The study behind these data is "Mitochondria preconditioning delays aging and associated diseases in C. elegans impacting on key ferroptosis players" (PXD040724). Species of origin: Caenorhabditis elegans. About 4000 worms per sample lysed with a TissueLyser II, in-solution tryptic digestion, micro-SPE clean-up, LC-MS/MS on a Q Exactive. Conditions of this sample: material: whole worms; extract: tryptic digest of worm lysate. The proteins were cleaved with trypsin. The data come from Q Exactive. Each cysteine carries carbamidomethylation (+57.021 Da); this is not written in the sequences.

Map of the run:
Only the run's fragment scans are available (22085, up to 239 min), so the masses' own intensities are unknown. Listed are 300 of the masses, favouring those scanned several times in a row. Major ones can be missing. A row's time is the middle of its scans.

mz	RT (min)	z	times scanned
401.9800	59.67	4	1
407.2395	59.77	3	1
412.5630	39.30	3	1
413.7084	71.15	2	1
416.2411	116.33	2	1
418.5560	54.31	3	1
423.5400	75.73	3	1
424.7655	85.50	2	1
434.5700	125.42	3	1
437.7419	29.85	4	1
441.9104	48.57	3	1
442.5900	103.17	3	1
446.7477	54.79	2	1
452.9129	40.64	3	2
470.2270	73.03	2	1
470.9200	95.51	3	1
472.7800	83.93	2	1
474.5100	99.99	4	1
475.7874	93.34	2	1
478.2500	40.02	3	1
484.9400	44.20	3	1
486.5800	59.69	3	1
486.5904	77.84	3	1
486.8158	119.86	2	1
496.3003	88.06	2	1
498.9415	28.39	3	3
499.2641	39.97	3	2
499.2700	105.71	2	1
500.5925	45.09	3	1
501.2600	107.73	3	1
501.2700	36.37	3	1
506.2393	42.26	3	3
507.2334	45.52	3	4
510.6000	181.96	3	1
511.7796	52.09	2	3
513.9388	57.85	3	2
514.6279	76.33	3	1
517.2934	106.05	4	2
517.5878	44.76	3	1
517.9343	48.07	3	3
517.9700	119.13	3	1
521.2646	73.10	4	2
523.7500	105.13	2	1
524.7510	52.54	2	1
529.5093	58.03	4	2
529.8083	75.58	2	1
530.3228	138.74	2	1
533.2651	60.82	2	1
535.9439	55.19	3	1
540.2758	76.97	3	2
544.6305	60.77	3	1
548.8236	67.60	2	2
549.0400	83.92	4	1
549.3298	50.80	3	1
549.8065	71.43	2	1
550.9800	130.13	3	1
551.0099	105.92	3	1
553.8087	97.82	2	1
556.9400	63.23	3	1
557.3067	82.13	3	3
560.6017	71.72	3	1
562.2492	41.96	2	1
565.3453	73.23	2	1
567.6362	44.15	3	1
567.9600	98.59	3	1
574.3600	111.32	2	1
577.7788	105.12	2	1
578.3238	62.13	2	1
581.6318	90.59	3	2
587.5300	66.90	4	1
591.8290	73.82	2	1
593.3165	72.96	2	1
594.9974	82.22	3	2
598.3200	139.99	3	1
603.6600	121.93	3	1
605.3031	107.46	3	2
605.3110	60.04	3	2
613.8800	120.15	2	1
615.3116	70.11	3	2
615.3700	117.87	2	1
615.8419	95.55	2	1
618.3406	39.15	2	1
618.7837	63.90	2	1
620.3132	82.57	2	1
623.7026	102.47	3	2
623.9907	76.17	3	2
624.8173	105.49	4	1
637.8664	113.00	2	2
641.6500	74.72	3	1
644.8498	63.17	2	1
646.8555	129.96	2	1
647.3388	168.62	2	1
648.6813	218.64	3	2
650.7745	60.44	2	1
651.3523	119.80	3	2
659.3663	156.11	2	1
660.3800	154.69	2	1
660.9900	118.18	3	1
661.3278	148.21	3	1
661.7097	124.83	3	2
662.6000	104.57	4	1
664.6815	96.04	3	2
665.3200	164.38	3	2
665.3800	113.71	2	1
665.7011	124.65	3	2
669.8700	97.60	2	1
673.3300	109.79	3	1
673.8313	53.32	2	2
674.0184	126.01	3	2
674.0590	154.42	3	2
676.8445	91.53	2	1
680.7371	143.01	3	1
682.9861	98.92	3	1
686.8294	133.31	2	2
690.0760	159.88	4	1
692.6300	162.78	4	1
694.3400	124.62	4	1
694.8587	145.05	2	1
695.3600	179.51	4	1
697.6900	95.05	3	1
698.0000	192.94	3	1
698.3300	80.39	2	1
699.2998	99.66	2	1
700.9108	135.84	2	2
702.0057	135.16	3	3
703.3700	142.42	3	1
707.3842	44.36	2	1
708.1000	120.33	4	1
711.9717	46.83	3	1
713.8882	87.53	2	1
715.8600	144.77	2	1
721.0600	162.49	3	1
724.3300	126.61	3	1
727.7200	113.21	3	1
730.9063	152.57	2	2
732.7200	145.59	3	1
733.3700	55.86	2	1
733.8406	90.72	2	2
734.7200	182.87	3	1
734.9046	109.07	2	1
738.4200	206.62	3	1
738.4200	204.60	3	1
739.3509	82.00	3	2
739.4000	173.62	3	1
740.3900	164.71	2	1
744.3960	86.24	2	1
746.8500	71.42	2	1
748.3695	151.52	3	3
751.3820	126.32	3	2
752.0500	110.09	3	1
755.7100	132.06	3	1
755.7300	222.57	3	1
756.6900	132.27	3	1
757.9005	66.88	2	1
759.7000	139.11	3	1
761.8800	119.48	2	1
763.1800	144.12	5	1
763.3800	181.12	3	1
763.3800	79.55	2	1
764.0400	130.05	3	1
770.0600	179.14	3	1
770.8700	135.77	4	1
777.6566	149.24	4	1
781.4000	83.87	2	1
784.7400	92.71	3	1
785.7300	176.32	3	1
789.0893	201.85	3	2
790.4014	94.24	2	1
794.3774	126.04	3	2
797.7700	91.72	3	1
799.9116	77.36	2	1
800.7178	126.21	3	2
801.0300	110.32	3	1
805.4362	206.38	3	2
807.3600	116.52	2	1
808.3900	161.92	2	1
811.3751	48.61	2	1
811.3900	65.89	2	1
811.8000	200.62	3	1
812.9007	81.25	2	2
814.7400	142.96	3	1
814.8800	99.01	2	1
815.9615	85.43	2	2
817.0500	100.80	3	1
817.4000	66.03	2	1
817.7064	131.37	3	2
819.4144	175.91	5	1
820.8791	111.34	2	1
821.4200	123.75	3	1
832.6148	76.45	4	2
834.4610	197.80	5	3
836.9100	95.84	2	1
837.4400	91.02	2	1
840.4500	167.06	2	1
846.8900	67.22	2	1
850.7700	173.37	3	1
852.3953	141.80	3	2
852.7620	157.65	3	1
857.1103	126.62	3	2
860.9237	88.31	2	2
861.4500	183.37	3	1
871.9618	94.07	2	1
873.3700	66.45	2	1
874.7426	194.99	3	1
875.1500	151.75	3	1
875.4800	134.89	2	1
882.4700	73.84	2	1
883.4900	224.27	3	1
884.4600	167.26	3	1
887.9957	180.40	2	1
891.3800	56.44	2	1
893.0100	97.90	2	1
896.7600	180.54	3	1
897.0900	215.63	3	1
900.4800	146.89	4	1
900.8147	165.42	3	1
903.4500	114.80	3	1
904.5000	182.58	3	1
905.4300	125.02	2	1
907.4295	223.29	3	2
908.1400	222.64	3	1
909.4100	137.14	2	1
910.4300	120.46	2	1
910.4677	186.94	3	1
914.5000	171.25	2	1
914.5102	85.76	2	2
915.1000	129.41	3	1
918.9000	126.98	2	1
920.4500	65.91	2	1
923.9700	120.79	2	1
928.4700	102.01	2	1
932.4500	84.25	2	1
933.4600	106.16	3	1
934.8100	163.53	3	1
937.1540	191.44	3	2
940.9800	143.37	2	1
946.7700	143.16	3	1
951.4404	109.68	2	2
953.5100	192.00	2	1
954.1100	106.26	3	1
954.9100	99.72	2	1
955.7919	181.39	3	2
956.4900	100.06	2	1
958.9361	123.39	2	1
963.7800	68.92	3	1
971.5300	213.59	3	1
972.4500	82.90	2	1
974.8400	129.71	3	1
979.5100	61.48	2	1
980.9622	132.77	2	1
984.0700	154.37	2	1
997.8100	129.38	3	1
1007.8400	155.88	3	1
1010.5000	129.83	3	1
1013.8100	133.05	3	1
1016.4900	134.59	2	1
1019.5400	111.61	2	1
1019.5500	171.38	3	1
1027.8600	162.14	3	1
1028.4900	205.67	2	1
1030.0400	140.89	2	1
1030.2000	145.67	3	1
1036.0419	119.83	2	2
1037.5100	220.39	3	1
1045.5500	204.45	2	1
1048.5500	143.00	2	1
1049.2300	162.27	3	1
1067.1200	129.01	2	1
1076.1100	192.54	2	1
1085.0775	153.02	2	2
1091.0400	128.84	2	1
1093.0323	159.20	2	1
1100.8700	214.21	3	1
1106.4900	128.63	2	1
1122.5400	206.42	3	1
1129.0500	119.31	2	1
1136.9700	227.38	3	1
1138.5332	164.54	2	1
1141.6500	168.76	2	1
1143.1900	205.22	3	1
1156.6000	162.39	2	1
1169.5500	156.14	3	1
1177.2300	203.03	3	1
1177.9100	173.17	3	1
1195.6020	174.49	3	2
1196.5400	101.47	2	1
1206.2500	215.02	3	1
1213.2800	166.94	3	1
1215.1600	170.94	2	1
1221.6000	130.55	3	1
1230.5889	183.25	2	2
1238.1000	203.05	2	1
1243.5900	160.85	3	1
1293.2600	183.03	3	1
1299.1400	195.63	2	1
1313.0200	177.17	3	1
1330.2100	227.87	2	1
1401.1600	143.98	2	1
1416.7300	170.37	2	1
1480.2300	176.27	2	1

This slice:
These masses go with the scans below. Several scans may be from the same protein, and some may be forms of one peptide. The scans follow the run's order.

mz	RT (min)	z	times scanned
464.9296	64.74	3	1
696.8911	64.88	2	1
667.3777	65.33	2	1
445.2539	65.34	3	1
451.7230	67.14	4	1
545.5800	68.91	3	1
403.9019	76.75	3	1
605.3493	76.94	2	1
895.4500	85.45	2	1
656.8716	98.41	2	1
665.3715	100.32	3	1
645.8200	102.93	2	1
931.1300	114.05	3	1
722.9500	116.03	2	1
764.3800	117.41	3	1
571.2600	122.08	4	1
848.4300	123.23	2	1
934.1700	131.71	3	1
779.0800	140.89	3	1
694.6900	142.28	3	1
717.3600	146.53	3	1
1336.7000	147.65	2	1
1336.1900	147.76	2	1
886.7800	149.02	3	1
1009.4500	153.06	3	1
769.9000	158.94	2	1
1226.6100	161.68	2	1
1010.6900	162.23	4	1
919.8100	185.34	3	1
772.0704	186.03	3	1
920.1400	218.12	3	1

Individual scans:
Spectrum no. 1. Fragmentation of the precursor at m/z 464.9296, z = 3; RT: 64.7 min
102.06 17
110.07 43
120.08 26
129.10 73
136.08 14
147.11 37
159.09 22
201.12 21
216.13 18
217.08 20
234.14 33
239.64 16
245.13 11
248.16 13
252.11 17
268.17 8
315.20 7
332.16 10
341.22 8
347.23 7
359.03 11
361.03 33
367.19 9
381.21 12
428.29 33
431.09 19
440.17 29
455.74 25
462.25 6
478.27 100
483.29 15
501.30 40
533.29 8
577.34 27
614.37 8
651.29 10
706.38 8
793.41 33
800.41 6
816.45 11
What each peak is:
147.11	y1
234.14	y2
381.21	y3
478.27	y4
239.64	y4(2+)
577.34	y5
706.38	y6
793.41	y7
216.13	b2
315.20	b3
501.30	b5
816.45	b8
129.10	y1-H2O
483.29	b5-H2O
217.08	int(SE)
245.13	int(PF)
332.16	int(PFS)
102.06	imm. E
120.08	imm. F
Peptide: SKVSVVSEVPFSK, firm, 99%
Protein: Large ribosomal subunit protein eL22 (rpl-22, P52819)

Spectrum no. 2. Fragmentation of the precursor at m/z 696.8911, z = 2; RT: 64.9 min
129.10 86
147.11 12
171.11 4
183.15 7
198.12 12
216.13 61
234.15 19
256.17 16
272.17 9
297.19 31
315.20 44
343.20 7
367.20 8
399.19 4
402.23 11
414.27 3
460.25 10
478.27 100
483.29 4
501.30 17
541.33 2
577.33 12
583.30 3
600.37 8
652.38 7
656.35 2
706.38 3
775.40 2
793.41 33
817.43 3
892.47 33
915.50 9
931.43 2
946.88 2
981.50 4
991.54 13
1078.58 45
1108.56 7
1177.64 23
The same neutral mass as scan 1, at another charge and at about the same time. Recurring here: scan 1's b3, b5, y1, y2, y4, y5, y6 and y7.
What each peak is:
147.11	y1
234.15	y2
478.27	y4
577.33	y5
706.38	y6
793.41	y7
892.47	y8
991.54	y9
1078.58	y10
1177.64	y11
216.13	b2
315.20	b3
402.23	b4
501.30	b5
600.37	b6
129.10	y1-H2O
460.25	y4-H2O
775.40	y7-H2O
198.12	b2-H2O
297.19	b3-H2O
483.29	b5-H2O
414.27	int(KVSV)
Peptide: SKVSVVSEVPFSK, firm, 99%
Protein: Large ribosomal subunit protein eL22 (rpl-22, P52819)

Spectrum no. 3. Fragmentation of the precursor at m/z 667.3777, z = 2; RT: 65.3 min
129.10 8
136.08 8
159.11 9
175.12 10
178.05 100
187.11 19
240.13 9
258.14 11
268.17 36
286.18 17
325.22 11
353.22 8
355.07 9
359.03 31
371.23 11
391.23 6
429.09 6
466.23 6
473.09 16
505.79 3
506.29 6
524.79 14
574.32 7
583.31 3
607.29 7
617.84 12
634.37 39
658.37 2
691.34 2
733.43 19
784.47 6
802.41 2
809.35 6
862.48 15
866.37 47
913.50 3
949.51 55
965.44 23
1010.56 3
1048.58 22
What each peak is:
175.12	y1
634.37	y5
733.43	y6
862.48	y7
949.51	y8
1048.58	y9
524.79	y9(2+)
574.32	y10(2+)
617.84	y11(2+)
187.11	b2
286.18	b3
268.17	b3-H2O
583.31	b6-H2O
159.11	a2
658.37	parent-H2O(2+)
Peptide: VSVVSEVPFSKR, firm, 99%
Protein: Large ribosomal subunit protein eL22 (rpl-22, P52819)

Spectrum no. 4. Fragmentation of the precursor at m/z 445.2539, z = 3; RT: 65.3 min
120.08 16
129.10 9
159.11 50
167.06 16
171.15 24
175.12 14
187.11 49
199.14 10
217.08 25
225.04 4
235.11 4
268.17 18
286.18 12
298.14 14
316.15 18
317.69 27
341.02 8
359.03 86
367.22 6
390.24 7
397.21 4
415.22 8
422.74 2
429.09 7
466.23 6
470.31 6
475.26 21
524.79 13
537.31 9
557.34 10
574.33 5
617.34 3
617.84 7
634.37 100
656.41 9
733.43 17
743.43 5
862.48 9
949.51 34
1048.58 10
Same neutral mass as scan 3, in a different charge state and at about the same time. The peaks in common include that scan's y5, y6, y7, y8, y9, y9(2+), y10(2+) and y11(2+).
What each peak is:
175.12	y1
390.24	y3
537.31	y4
634.37	y5
317.69	y5(2+)
733.43	y6
367.22	y6(2+)
862.48	y7
949.51	y8
475.26	y8(2+)
1048.58	y9
524.79	y9(2+)
574.33	y10(2+)
617.84	y11(2+)
187.11	b2
286.18	b3
617.34	y5-NH3
422.74	y7-H2O(2+)
268.17	b3-H2O
159.11	a2
171.15	int(VV-CO)
199.14	int(VV)
217.08	int(SE)
235.11	int(FS)
298.14	int(VSE-H2O)
316.15	int(VSE)
415.22	int(VVSE)
120.08	imm. F
Peptide: VSVVSEVPFSKR, firm, 99%
Protein: Large ribosomal subunit protein eL22 (rpl-22, P52819)

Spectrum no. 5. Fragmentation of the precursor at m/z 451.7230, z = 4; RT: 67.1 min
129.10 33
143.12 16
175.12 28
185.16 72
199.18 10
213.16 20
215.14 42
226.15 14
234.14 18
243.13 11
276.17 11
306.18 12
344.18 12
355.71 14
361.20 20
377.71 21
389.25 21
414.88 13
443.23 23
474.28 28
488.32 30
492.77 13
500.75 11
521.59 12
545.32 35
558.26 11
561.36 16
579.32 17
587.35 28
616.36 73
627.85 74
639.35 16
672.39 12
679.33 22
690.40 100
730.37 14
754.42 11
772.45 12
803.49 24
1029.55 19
What each peak is:
175.12	y1
276.17	y2
389.25	y3
488.32	y4
754.42	y6
377.71	y6(2+)
443.23	y7(2+)
500.75	y8(2+)
414.88	y10(3+)
679.33	y11(2+)
243.13	b2
215.14	a2
Peptide: LEGFDNKDMHEVITR, firm, 99%
Protein: Glycine--tRNA ligase (gars-1, Q10039)
Likely co-fragmented peptide: VPKEQGVAALWR, 3+, precursor 451.93. Ions: y2 361.20, y3 474.28, y4 545.32, y5 616.36, b6 639.35, y7 772.45, y9 1029.55

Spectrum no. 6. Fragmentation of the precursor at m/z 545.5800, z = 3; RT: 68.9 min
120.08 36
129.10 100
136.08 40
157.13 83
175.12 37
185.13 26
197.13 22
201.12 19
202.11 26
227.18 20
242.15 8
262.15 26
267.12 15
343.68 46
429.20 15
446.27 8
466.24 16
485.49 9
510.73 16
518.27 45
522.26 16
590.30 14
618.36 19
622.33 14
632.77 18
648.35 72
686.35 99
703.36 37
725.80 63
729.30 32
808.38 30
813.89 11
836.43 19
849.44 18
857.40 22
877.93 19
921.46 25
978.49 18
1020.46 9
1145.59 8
What each peak is:
175.12	y1
729.30	y5
857.40	y6
429.20	y6(2+)
1020.46	y7
510.73	y7(2+)
632.77	y9(2+)
725.80	y11(2+)
185.13	b2
157.13	a2
136.08	imm. Y
Peptide: AIADEDYKMEMYR, firm, 99%
Protein: Ubiquitin carboxyl-terminal hydrolase ubh-4 (ubh-4, Q09444)

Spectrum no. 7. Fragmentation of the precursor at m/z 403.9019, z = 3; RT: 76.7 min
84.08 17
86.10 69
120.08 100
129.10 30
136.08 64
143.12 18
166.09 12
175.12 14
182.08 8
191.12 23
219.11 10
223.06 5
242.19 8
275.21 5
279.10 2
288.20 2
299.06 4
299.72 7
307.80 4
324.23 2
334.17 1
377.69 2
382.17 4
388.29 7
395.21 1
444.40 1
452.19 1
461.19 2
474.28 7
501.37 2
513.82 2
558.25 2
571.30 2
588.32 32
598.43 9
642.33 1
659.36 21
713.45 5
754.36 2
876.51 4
What each peak is:
275.21	y2
388.29	y3
501.37	y4
598.43	y5
299.72	y5(2+)
713.45	y6
876.51	y7
334.17	b3
129.10	y1-H2O
324.23	int(PIL)
84.08	imm. K-NH3
86.10	imm. L/I
136.08	imm. Y
Peptide: YGLYDPILKK, firm, 99%
Protein: KASH (Klarsicht/ANC-1/Syne Homology) Domain Protein (kdp-1, Q95PZ1)

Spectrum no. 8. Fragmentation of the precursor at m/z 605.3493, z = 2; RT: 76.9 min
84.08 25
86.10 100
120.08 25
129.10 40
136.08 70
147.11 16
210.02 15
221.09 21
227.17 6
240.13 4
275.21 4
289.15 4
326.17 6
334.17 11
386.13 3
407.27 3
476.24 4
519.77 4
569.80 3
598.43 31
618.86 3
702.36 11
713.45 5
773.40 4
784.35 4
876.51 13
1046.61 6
The same neutral mass as scan 7, at another charge and at about the same time. The peaks in common include scan 7's b3, y2, y5, y6 and y7.
What each peak is:
147.11	y1
275.21	y2
598.43	y5
713.45	y6
876.51	y7
1046.61	y9
221.09	b2
334.17	b3
129.10	y1-H2O
227.17	int(IL)
326.17	int(DPI)
84.08	imm. K-NH3
86.10	imm. L/I
136.08	imm. Y
Peptide: YGLYDPILKK, firm, 99%
Protein: KASH (Klarsicht/ANC-1/Syne Homology) Domain Protein (kdp-1, Q95PZ1)

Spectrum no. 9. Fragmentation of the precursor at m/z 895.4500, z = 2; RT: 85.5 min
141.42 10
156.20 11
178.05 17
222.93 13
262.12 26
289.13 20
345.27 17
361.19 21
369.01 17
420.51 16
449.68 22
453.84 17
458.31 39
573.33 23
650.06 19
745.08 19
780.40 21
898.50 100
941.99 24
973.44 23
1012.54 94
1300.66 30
What each peak is:
458.31	y4
573.33	y5
898.50	y8
1012.54	y9
1300.66	y11
262.12	b2
361.19	b3
Peptide: FNVECKNPVEDGILR, firm, 99%
Protein: Large ribosomal subunit protein eL22 (rpl-22, P52819)

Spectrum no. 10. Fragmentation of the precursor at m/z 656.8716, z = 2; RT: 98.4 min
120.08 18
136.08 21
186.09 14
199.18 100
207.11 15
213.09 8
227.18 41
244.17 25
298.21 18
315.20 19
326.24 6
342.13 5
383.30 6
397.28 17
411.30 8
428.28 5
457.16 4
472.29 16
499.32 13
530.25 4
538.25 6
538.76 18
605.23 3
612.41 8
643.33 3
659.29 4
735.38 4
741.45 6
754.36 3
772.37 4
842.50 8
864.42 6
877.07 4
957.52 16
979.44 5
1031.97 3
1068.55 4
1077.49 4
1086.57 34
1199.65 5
What each peak is:
244.17	y2
315.20	y3
428.28	y4
499.32	y5
612.41	y6
741.45	y7
842.50	y8
957.52	y9
1086.57	y10
1199.65	y11
227.18	b2
1068.55	y10-H2O
199.18	a2
298.21	int(IAL)
Peptide: LLEDTEIALAPK, firm, 99%
Protein: Glycine--tRNA ligase (gars-1, Q10039)

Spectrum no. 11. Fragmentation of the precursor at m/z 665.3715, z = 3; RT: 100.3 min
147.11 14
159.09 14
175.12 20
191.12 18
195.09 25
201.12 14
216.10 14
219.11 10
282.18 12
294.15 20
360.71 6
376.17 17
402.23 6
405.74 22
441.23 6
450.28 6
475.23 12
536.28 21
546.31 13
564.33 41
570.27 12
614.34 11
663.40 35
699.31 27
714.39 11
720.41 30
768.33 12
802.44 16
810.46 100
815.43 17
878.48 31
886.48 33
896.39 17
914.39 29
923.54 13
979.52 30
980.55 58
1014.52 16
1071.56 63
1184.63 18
What each peak is:
175.12	y1
450.28	y3
564.33	y4
663.40	y5
810.46	y6
405.74	y6(2+)
923.54	y7
980.55	y8
219.11	b2
714.39	b6
815.43	b7
886.48	b8
1014.52	b9
1071.56	b10
536.28	b10(2+)
1184.63	b11
546.31	y9-NH3(2+)
191.12	a2
Peptide: AFLRPETAQGIFVNFKR, firm, 99%
Protein: Glycine--tRNA ligase (gars-1, Q10039)
Likely co-fragmented peptide: GHVFEESQVTGTPMFVVK, 3+, precursor 664.67. Ions: y1 147.11, b2 195.09, b3 294.15, b4 441.23, b5 570.27, b6 699.31, y6 720.41, y8 878.48, b8 914.39, y9 979.52

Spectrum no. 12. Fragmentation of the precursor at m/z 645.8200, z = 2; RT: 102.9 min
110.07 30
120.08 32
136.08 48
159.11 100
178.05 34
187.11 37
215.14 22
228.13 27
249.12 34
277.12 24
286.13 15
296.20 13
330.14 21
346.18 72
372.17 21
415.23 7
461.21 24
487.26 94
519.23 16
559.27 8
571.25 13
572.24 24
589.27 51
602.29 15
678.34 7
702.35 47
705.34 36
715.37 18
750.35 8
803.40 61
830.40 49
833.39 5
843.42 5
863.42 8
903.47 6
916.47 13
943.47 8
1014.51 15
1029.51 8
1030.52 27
What each peak is:
487.26	y4
602.29	y5
715.37	y6
830.40	y7
943.47	y8
1014.51	y9
277.12	b2
330.14	b3-H2O
249.12	a2
120.08	imm. F
Peptide: EFAIDLDPNTR, firm, 99%
Protein: Ubiquitin carboxyl-terminal hydrolase ubh-4 (ubh-4, Q09444)
Likely co-fragmented peptide: SVYAHFPINVTLQDGNR, 3+, precursor 644.33. Ions: b2 187.11, y3 346.18, y4 461.21, y5 589.27, y6 702.35, y7 803.40, b9 1029.51

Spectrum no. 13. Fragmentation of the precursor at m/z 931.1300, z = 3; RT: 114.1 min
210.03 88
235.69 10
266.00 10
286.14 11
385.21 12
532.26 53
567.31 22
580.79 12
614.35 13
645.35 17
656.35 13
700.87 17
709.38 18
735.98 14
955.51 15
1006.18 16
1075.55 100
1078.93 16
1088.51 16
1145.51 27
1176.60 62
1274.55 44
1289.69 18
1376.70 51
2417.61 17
What each peak is: no ion series assigned
Peptide: none found

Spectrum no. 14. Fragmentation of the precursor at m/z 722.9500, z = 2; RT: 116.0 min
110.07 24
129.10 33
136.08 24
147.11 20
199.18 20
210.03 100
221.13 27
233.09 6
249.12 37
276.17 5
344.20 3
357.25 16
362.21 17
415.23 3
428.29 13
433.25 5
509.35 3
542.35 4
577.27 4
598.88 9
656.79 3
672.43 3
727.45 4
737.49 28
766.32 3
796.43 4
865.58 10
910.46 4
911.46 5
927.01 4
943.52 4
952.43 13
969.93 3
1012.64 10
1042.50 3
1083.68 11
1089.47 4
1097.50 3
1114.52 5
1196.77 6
What each peak is:
147.11	y1
357.25	y3
428.29	y4
737.49	y7
865.58	y8
1012.64	y9
1083.68	y10
542.35	y10(2+)
1196.77	y11
598.88	y11(2+)
672.43	y12(2+)
249.12	b2
362.21	b3
433.25	b4
129.10	y1-H2O
344.20	b3-H2O
415.23	b4-H2O
221.13	a2
276.17	int(FK)
Peptide: TFLAFKPLVAPIK, firm, 99%
Protein: Glycine--tRNA ligase (gars-1, Q10039)

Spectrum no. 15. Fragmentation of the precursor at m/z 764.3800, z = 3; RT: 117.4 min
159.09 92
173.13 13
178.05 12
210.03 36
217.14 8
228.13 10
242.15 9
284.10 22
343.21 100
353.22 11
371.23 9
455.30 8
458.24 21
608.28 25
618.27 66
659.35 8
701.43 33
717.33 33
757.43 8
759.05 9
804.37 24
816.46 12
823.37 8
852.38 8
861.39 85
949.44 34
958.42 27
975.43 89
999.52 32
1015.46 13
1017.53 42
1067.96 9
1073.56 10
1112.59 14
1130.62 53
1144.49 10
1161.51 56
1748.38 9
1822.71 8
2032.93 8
What each peak is:
343.21	y3
458.24	y4
618.27	y5
717.33	y6
804.37	y7
861.39	y8
975.43	y9
1161.51	y10
455.30	b5
701.43	b7
816.46	b8
1017.53	b10
1130.62	b11
1144.49	y10-NH3
999.52	b10-H2O
159.09	imm. W
Peptide: KGGVIFVDNSLWNGSVCDPAR, firm, 99%
Protein: Catechol O-methyltransferase domain-containing protein 1 (comt-3, Q965W3)

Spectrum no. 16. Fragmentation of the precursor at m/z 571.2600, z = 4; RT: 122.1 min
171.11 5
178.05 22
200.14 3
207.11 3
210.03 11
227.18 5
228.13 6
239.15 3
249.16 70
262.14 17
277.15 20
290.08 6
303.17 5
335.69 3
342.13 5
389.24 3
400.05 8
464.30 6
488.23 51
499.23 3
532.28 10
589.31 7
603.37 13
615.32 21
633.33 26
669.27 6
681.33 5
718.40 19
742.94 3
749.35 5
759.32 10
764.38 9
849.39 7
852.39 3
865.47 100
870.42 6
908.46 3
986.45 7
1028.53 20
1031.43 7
What each peak is:
262.14	y2
488.23	y4
849.39	y7
986.45	y8
759.32	y12(2+)
532.28	b4
633.33	b5
764.38	b6
239.15	b2-NH3
615.32	b5-H2O
342.13	int(DPE)
499.23	int(HFVD)
Peptide: VREFTMCEIEHFVDPEDK picked at isotope +1, good, 90%
Protein: Glycine--tRNA ligase (gars-1, Q10039)

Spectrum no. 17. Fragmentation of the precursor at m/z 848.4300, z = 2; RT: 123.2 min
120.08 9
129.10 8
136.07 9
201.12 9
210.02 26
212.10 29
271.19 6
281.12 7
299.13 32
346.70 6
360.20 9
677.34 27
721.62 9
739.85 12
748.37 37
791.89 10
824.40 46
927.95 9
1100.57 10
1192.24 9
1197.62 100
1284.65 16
What each peak is:
360.20	y3
677.34	y6
824.40	y7
1100.57	y9
1197.62	y10
1284.65	y11
748.37	y13(2+)
791.89	y14(2+)
201.12	b2
739.85	y13-NH3(2+)
212.10	int(PN)
281.12	int(SPN-H2O)
299.13	int(SPN)
120.08	imm. F
136.07	imm. Y
Peptide: LSPNSPYLFSMVGQR, firm, 99%
Protein: Protein unc-33 (unc-33, Q01630)

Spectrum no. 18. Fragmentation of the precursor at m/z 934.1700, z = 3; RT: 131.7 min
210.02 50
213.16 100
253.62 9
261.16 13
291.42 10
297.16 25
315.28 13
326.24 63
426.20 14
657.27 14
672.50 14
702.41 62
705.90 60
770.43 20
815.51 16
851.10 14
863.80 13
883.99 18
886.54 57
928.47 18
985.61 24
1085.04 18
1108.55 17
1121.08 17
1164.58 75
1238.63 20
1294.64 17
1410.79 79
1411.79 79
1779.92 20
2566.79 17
What each peak is:
702.41	y7
815.51	y8
886.54	y9
985.61	y10
1410.79	y14
705.90	y14(2+)
883.99	y18(2+)
1085.04	y21(2+)
213.16	b2
326.24	b3
261.16	int(LF)
297.16	int(PAQ)
426.20	int(PAQE)
1411.79	y14 M+1
Peptide: LVLFSACNQLDGAPAQEVAIGEAVAKK picked at isotope +1, tentative, 55%; else LVLFSACN(+0.98)QLDGAPAQEVAIGEAVAKK, speculative, 25%; else LVLFSACNQ(+0.98)LDGAPAQEVAIGEAVAKK, speculative, 10%
A deamidated peptide is hard to tell from a heavier isotope of the unmodified one.
Protein: Glycine--tRNA ligase (gars-1, Q10039)

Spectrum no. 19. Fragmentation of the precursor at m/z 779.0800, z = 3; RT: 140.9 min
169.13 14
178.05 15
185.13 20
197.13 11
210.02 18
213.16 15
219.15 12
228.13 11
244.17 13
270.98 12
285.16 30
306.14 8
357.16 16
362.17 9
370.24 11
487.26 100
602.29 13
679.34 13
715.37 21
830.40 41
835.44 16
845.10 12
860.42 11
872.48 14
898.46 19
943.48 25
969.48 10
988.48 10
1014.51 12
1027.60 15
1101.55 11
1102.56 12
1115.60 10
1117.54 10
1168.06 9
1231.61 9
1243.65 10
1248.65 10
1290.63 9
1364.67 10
What each peak is:
487.26	y4
602.29	y5
715.37	y6
830.40	y7
943.48	y8
1014.51	y9
1290.63	y11
969.48	y16(2+)
285.16	b3
1102.56	y19-H2O(2+)
185.13	int(AI)
228.13	int(NI)
Peptide: LGNILN(+0.98)QYKEFAIDLDPNTR, tentative, 45%; else LGNILNQYKEFAIDLDPNTR picked at isotope +1, speculative, 35%; else LGNILNQ(+0.98)YKEFAIDLDPNTR, speculative, 10%
A deamidated peptide is hard to tell from a heavier isotope of the unmodified one.
Protein: Ubiquitin carboxyl-terminal hydrolase ubh-4 (ubh-4, Q09444)

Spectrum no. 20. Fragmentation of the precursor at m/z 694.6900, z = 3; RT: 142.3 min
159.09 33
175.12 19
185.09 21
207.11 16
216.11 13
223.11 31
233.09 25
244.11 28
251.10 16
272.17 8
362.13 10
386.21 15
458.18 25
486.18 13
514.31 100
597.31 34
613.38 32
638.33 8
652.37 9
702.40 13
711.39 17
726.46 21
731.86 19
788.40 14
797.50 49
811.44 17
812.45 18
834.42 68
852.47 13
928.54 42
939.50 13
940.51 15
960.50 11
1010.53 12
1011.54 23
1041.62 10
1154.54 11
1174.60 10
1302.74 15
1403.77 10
What each peak is:
514.31	y4
613.38	y5
726.46	y6
797.50	y7
928.54	y8
1041.62	y9
1302.74	y11
1403.77	y12
702.40	y12(2+)
251.10	b2
1154.54	b10
233.09	b2-H2O
362.13	b3-H2O
223.11	a2
Peptide: YSEGEITFNLMALVPNRK, good, 90%
Protein: Ubiquitin carboxyl-terminal hydrolase ubh-4 (ubh-4, Q09444)

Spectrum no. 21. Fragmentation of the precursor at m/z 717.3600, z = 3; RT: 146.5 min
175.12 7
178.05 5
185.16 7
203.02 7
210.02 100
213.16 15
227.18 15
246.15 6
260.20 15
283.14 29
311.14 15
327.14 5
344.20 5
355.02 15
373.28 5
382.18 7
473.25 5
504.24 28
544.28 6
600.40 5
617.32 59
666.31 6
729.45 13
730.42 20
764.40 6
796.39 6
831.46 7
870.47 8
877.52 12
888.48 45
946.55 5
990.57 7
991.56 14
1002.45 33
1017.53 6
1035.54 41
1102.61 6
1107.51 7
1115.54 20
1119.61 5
What each peak is:
175.12	y1
246.15	y2
504.24	y4
617.32	y5
730.42	y6
831.46	y7
888.48	y8
1035.54	y9
1002.45	b8
1115.54	b9
870.47	y8-H2O
1017.53	y9-H2O
227.18	int(LL)
Peptide: IKENVECEIFGTLLEEAR, good, 90%
Protein: Adenylate kinase isoenzyme 6 homolog (E02H1.6, Q09527)

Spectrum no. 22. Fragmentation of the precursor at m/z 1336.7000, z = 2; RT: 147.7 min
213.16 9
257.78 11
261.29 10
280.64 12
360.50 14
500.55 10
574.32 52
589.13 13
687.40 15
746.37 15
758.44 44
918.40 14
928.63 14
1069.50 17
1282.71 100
What each peak is:
574.32	y6
687.40	y7
758.44	y8
1282.71	y13
213.16	b2
Peptide: LVLFSACNQLDGAPAQEVAIGEAVAK picked at isotope +1, tentative, 55%
Protein: Glycine--tRNA ligase (gars-1, Q10039), if the peptide is right

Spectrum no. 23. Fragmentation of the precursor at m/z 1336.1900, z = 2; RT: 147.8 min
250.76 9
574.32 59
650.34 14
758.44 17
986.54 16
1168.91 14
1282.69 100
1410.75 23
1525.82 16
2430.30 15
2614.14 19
What each peak is:
574.32	y6
758.44	y8
986.54	y10
1282.69	y13
1410.75	y15
1525.82	y16
Peptide: LVLFSACNQLDGAPAQEVAIGEAVAK, tentative, 60%
Protein: Glycine--tRNA ligase (gars-1, Q10039), if the peptide is right

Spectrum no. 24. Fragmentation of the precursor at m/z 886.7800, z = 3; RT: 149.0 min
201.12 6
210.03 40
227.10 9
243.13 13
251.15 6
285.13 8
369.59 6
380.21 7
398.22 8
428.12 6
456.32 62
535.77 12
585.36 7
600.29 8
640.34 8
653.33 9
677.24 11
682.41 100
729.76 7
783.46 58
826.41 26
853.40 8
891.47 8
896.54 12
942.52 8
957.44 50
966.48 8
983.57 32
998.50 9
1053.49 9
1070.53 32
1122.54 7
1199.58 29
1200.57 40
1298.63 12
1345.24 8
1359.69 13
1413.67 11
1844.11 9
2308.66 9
What each peak is:
456.32	y4
585.36	y5
682.41	y6
783.46	y7
896.54	y8
983.57	y9
1359.69	y12
285.13	b2
398.22	b3
640.34	b5
826.41	b7
957.44	b8
1070.53	b9
535.77	b9(2+)
1199.58	b10
600.29	b10(2+)
1298.63	b11
1413.67	b12
380.21	b3-H2O
201.12	int(SL)
227.10	int(PE)
243.13	int(LE)
Peptide: HFILEEGMLEVDCTSLTPEPVLK picked at isotope +1, firm, 99%
Protein: Glycine--tRNA ligase (gars-1, Q10039)

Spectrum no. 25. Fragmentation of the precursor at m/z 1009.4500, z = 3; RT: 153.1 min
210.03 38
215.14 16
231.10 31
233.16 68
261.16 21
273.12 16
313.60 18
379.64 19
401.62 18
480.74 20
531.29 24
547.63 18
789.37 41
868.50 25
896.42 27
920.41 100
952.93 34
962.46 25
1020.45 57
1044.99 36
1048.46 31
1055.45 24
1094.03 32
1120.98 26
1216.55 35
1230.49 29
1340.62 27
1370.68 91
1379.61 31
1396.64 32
What each peak is:
531.29	y4
789.37	y6
920.41	y7
1048.46	y8
1379.61	y11
1396.64	y23-NH3(2+)
Peptide: ESYSEDIVHELQSETTEQMEENLER picked at isotope +1, tentative, 60%
Protein: Adenylate kinase isoenzyme 6 homolog (E02H1.6, Q09527), if the peptide is right

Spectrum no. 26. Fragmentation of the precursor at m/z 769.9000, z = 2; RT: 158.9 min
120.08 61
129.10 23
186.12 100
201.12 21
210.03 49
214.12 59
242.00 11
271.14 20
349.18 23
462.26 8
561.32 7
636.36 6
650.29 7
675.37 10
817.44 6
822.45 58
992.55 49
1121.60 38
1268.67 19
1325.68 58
What each peak is:
349.18	y3
462.26	y4
675.37	y6
822.45	y7
992.55	y9
1121.60	y10
1268.67	y11
1325.68	y12
214.12	b2
271.14	b3
186.12	a2
201.12	int(LS)
120.08	imm. F
Peptide: NVGFEGIFNVLSSR, firm, 99%
Protein: Acid ceramidase (asah-1, O45686)

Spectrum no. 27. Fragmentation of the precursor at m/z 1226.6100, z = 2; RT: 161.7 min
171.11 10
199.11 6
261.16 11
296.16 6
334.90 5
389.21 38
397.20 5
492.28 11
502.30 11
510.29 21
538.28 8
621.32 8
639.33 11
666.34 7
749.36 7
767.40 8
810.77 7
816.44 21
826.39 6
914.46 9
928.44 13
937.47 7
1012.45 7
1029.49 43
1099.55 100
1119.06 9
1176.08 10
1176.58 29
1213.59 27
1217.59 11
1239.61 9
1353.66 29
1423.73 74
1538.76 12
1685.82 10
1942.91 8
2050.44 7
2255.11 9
What each peak is:
261.16	y3
389.21	y5
502.30	y6
816.44	y8
1099.55	y11
1213.59	y12
1423.73	y14
1538.76	y15
1685.82	y16
1942.91	y18
1176.08	y22(2+)
199.11	b2
296.16	b3
397.20	b4
510.29	b5
639.33	b6
767.40	b7
914.46	b8
1029.49	b9
1239.61	b11
1353.66	b12
928.44	y9-NH3
1119.06	y21-NH3(2+)
492.28	b5-H2O
621.32	b6-H2O
1012.45	b9-NH3
171.11	a2
1217.59	parent-H2O(2+)
538.28	int(PPTLE)
666.34	int(PPTLEQ)
Peptide: TPPTLEQFDPLNPGEWQLGAGGK, firm, 99%
Protein: KASH (Klarsicht/ANC-1/Syne Homology) Domain Protein (kdp-1, Q95PZ1)

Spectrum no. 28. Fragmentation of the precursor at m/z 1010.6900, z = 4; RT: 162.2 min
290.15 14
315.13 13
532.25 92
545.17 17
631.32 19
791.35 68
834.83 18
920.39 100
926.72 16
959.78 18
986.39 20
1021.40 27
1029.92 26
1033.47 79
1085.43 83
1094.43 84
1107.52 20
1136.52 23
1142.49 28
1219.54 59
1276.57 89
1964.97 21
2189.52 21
What each peak is:
290.15	y2
532.25	y5
631.32	y6
791.35	y7
920.39	y8
1033.47	y9
1219.54	y10
1276.57	y11
834.83	b14-NH3(2+)
1085.43	b18-NH3(2+)
Peptide: QHLSNEMAHYAQDCWDAEILTSYGWIECVGNADR, tentative, 60%
Protein: Glycine--tRNA ligase (gars-1, Q10039), if the peptide is right

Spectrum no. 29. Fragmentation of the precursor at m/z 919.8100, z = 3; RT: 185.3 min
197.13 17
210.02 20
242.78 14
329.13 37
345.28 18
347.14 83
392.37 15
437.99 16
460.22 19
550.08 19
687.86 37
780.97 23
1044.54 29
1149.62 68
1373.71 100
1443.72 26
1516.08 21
What each peak is:
1373.71	y12
1044.54	y19(2+)
1149.62	y21(2+)
347.14	b3
460.22	b4
329.13	b3-H2O
197.13	int(PV)
Peptide: CSVLPISANDTLIPVMDAVKEELSR, tentative, 60%
Protein: Glycine--tRNA ligase (gars-1, Q10039), if the peptide is right

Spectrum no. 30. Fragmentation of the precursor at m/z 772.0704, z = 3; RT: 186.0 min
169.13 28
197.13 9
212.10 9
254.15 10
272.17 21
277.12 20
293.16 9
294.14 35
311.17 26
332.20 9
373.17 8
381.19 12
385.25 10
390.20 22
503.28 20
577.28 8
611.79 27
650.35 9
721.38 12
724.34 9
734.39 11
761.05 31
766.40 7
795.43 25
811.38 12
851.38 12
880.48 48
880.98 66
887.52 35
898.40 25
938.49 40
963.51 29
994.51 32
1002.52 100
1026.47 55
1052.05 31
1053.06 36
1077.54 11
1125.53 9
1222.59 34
What each peak is:
390.20	y3
503.28	y4
650.35	y5
721.38	y6
963.51	y8
795.43	y13(2+)
880.48	y15(2+)
1002.52	y17(2+)
1052.05	y18(2+)
212.10	b2
311.17	b3
373.17	y3-NH3
293.16	b3-H2O
294.14	b3-NH3
766.40	parent-NH3(3+)
169.13	int(PV-CO)
197.13	int(PV)
332.20	int(AFL)
880.98	y15(2+) M+1
Peptide: NPVEDGILRIEDLEAFLNEK, good, 90%
Protein: Large ribosomal subunit protein eL22 (rpl-22, P52819)

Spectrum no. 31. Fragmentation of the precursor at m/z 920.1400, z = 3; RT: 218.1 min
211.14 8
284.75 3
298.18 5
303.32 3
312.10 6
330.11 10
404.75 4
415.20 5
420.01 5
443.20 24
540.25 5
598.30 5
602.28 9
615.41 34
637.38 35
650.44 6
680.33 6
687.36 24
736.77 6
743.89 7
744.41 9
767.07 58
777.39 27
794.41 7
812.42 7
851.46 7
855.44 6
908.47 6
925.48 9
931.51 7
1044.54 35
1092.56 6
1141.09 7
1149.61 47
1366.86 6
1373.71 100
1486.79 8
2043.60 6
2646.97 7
What each peak is:
931.51	y8
1373.71	y12
687.36	y12(2+)
1486.79	y13
743.89	y13(2+)
908.47	y16(2+)
1044.54	y19(2+)
1149.61	y21(2+)
1092.56	y20-NH3(2+)
1141.09	y21-NH3(2+)
211.14	int(LP)
298.18	int(PIS)
443.20	int(PVMD)
Peptide: CSVLPISANDTLIPVMDAVKEELSR picked at isotope +1, good, 90%
Protein: Glycine--tRNA ligase (gars-1, Q10039)

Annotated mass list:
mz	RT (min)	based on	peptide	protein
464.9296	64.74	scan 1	SKVSVVSEVPFSK	rpl-22
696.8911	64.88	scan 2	SKVSVVSEVPFSK	rpl-22
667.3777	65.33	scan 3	VSVVSEVPFSKR	rpl-22
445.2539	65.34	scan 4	VSVVSEVPFSKR	rpl-22
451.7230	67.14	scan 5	LEGFDNKDMHEVITR	gars-1
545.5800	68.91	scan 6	AIADEDYKMEMYR	ubh-4
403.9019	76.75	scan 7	YGLYDPILKK	kdp-1
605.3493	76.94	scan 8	YGLYDPILKK	kdp-1
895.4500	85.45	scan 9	FNVECKNPVEDGILR	rpl-22
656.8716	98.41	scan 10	LLEDTEIALAPK	gars-1
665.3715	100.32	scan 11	AFLRPETAQGIFVNFKR	gars-1
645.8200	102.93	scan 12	EFAIDLDPNTR	ubh-4
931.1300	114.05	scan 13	unknown	-
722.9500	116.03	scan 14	TFLAFKPLVAPIK	gars-1
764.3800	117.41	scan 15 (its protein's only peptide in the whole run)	KGGVIFVDNSLWNGSVCDPAR	comt-3 (rests on one peptide)
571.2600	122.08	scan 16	VREFTMCEIEHFVDPEDK picked at isotope +1	gars-1
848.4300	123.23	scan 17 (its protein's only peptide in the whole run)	LSPNSPYLFSMVGQR	unc-33 (rests on one peptide)
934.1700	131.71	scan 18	LVLFSACNQLDGAPAQEVAIGEAVAKK picked at isotope +1 (uncertain)	gars-1
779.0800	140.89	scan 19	LGNILN(+0.98)QYKEFAIDLDPNTR (uncertain)	ubh-4
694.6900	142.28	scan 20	YSEGEITFNLMALVPNRK	ubh-4
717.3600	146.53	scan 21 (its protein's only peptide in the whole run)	IKENVECEIFGTLLEEAR	E02H1.6 (rests on one peptide)
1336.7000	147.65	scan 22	LVLFSACNQLDGAPAQEVAIGEAVAK picked at isotope +1 (uncertain)	gars-1, if the peptide is right
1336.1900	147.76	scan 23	LVLFSACNQLDGAPAQEVAIGEAVAK (uncertain)	gars-1, if the peptide is right
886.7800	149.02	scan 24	HFILEEGMLEVDCTSLTPEPVLK picked at isotope +1	gars-1
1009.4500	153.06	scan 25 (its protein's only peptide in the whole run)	ESYSEDIVHELQSETTEQMEENLER picked at isotope +1 (uncertain)	E02H1.6, if the peptide is right (rests on one peptide)
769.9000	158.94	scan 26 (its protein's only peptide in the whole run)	NVGFEGIFNVLSSR	asah-1 (rests on one peptide)
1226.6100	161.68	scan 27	TPPTLEQFDPLNPGEWQLGAGGK	kdp-1
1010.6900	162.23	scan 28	QHLSNEMAHYAQDCWDAEILTSYGWIECVGNADR (uncertain)	gars-1, if the peptide is right
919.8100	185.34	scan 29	CSVLPISANDTLIPVMDAVKEELSR (uncertain)	gars-1, if the peptide is right
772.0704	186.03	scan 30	NPVEDGILRIEDLEAFLNEK	rpl-22
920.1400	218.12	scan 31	CSVLPISANDTLIPVMDAVKEELSR picked at isotope +1	gars-1

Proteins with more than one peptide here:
- Scans 1, 2, 3, 4, 9 and 30: 4 peptides of Large ribosomal subunit protein eL22 (rpl-22, P52819). These scans cover residues 23-48 and 70-83 of its 130 residues.
- Scans 5, 10, 11, 14, 16, 18, 24 and 31: 8 peptides of Glycine--tRNA ligase (gars-1, Q10039). These scans cover residues 114-125, 178-200, 256-270, 304-320, 353-370, 383-409 and 613-650 of its 742 residues. Scans 22, 23, 28 and 29 may belong here too.
- Scans 6, 12, 19 and 20: 4 peptides of Ubiquitin carboxyl-terminal hydrolase ubh-4 (ubh-4, Q09444). These scans cover residues 102-121, 206-223 and 252-264 of its 321 residues.
- Scans 7, 8 and 27: 2 peptides of KASH (Klarsicht/ANC-1/Syne Homology) Domain Protein (kdp-1, Q95PZ1). These scans cover residues 31-53 and 72-81 of its 145 residues.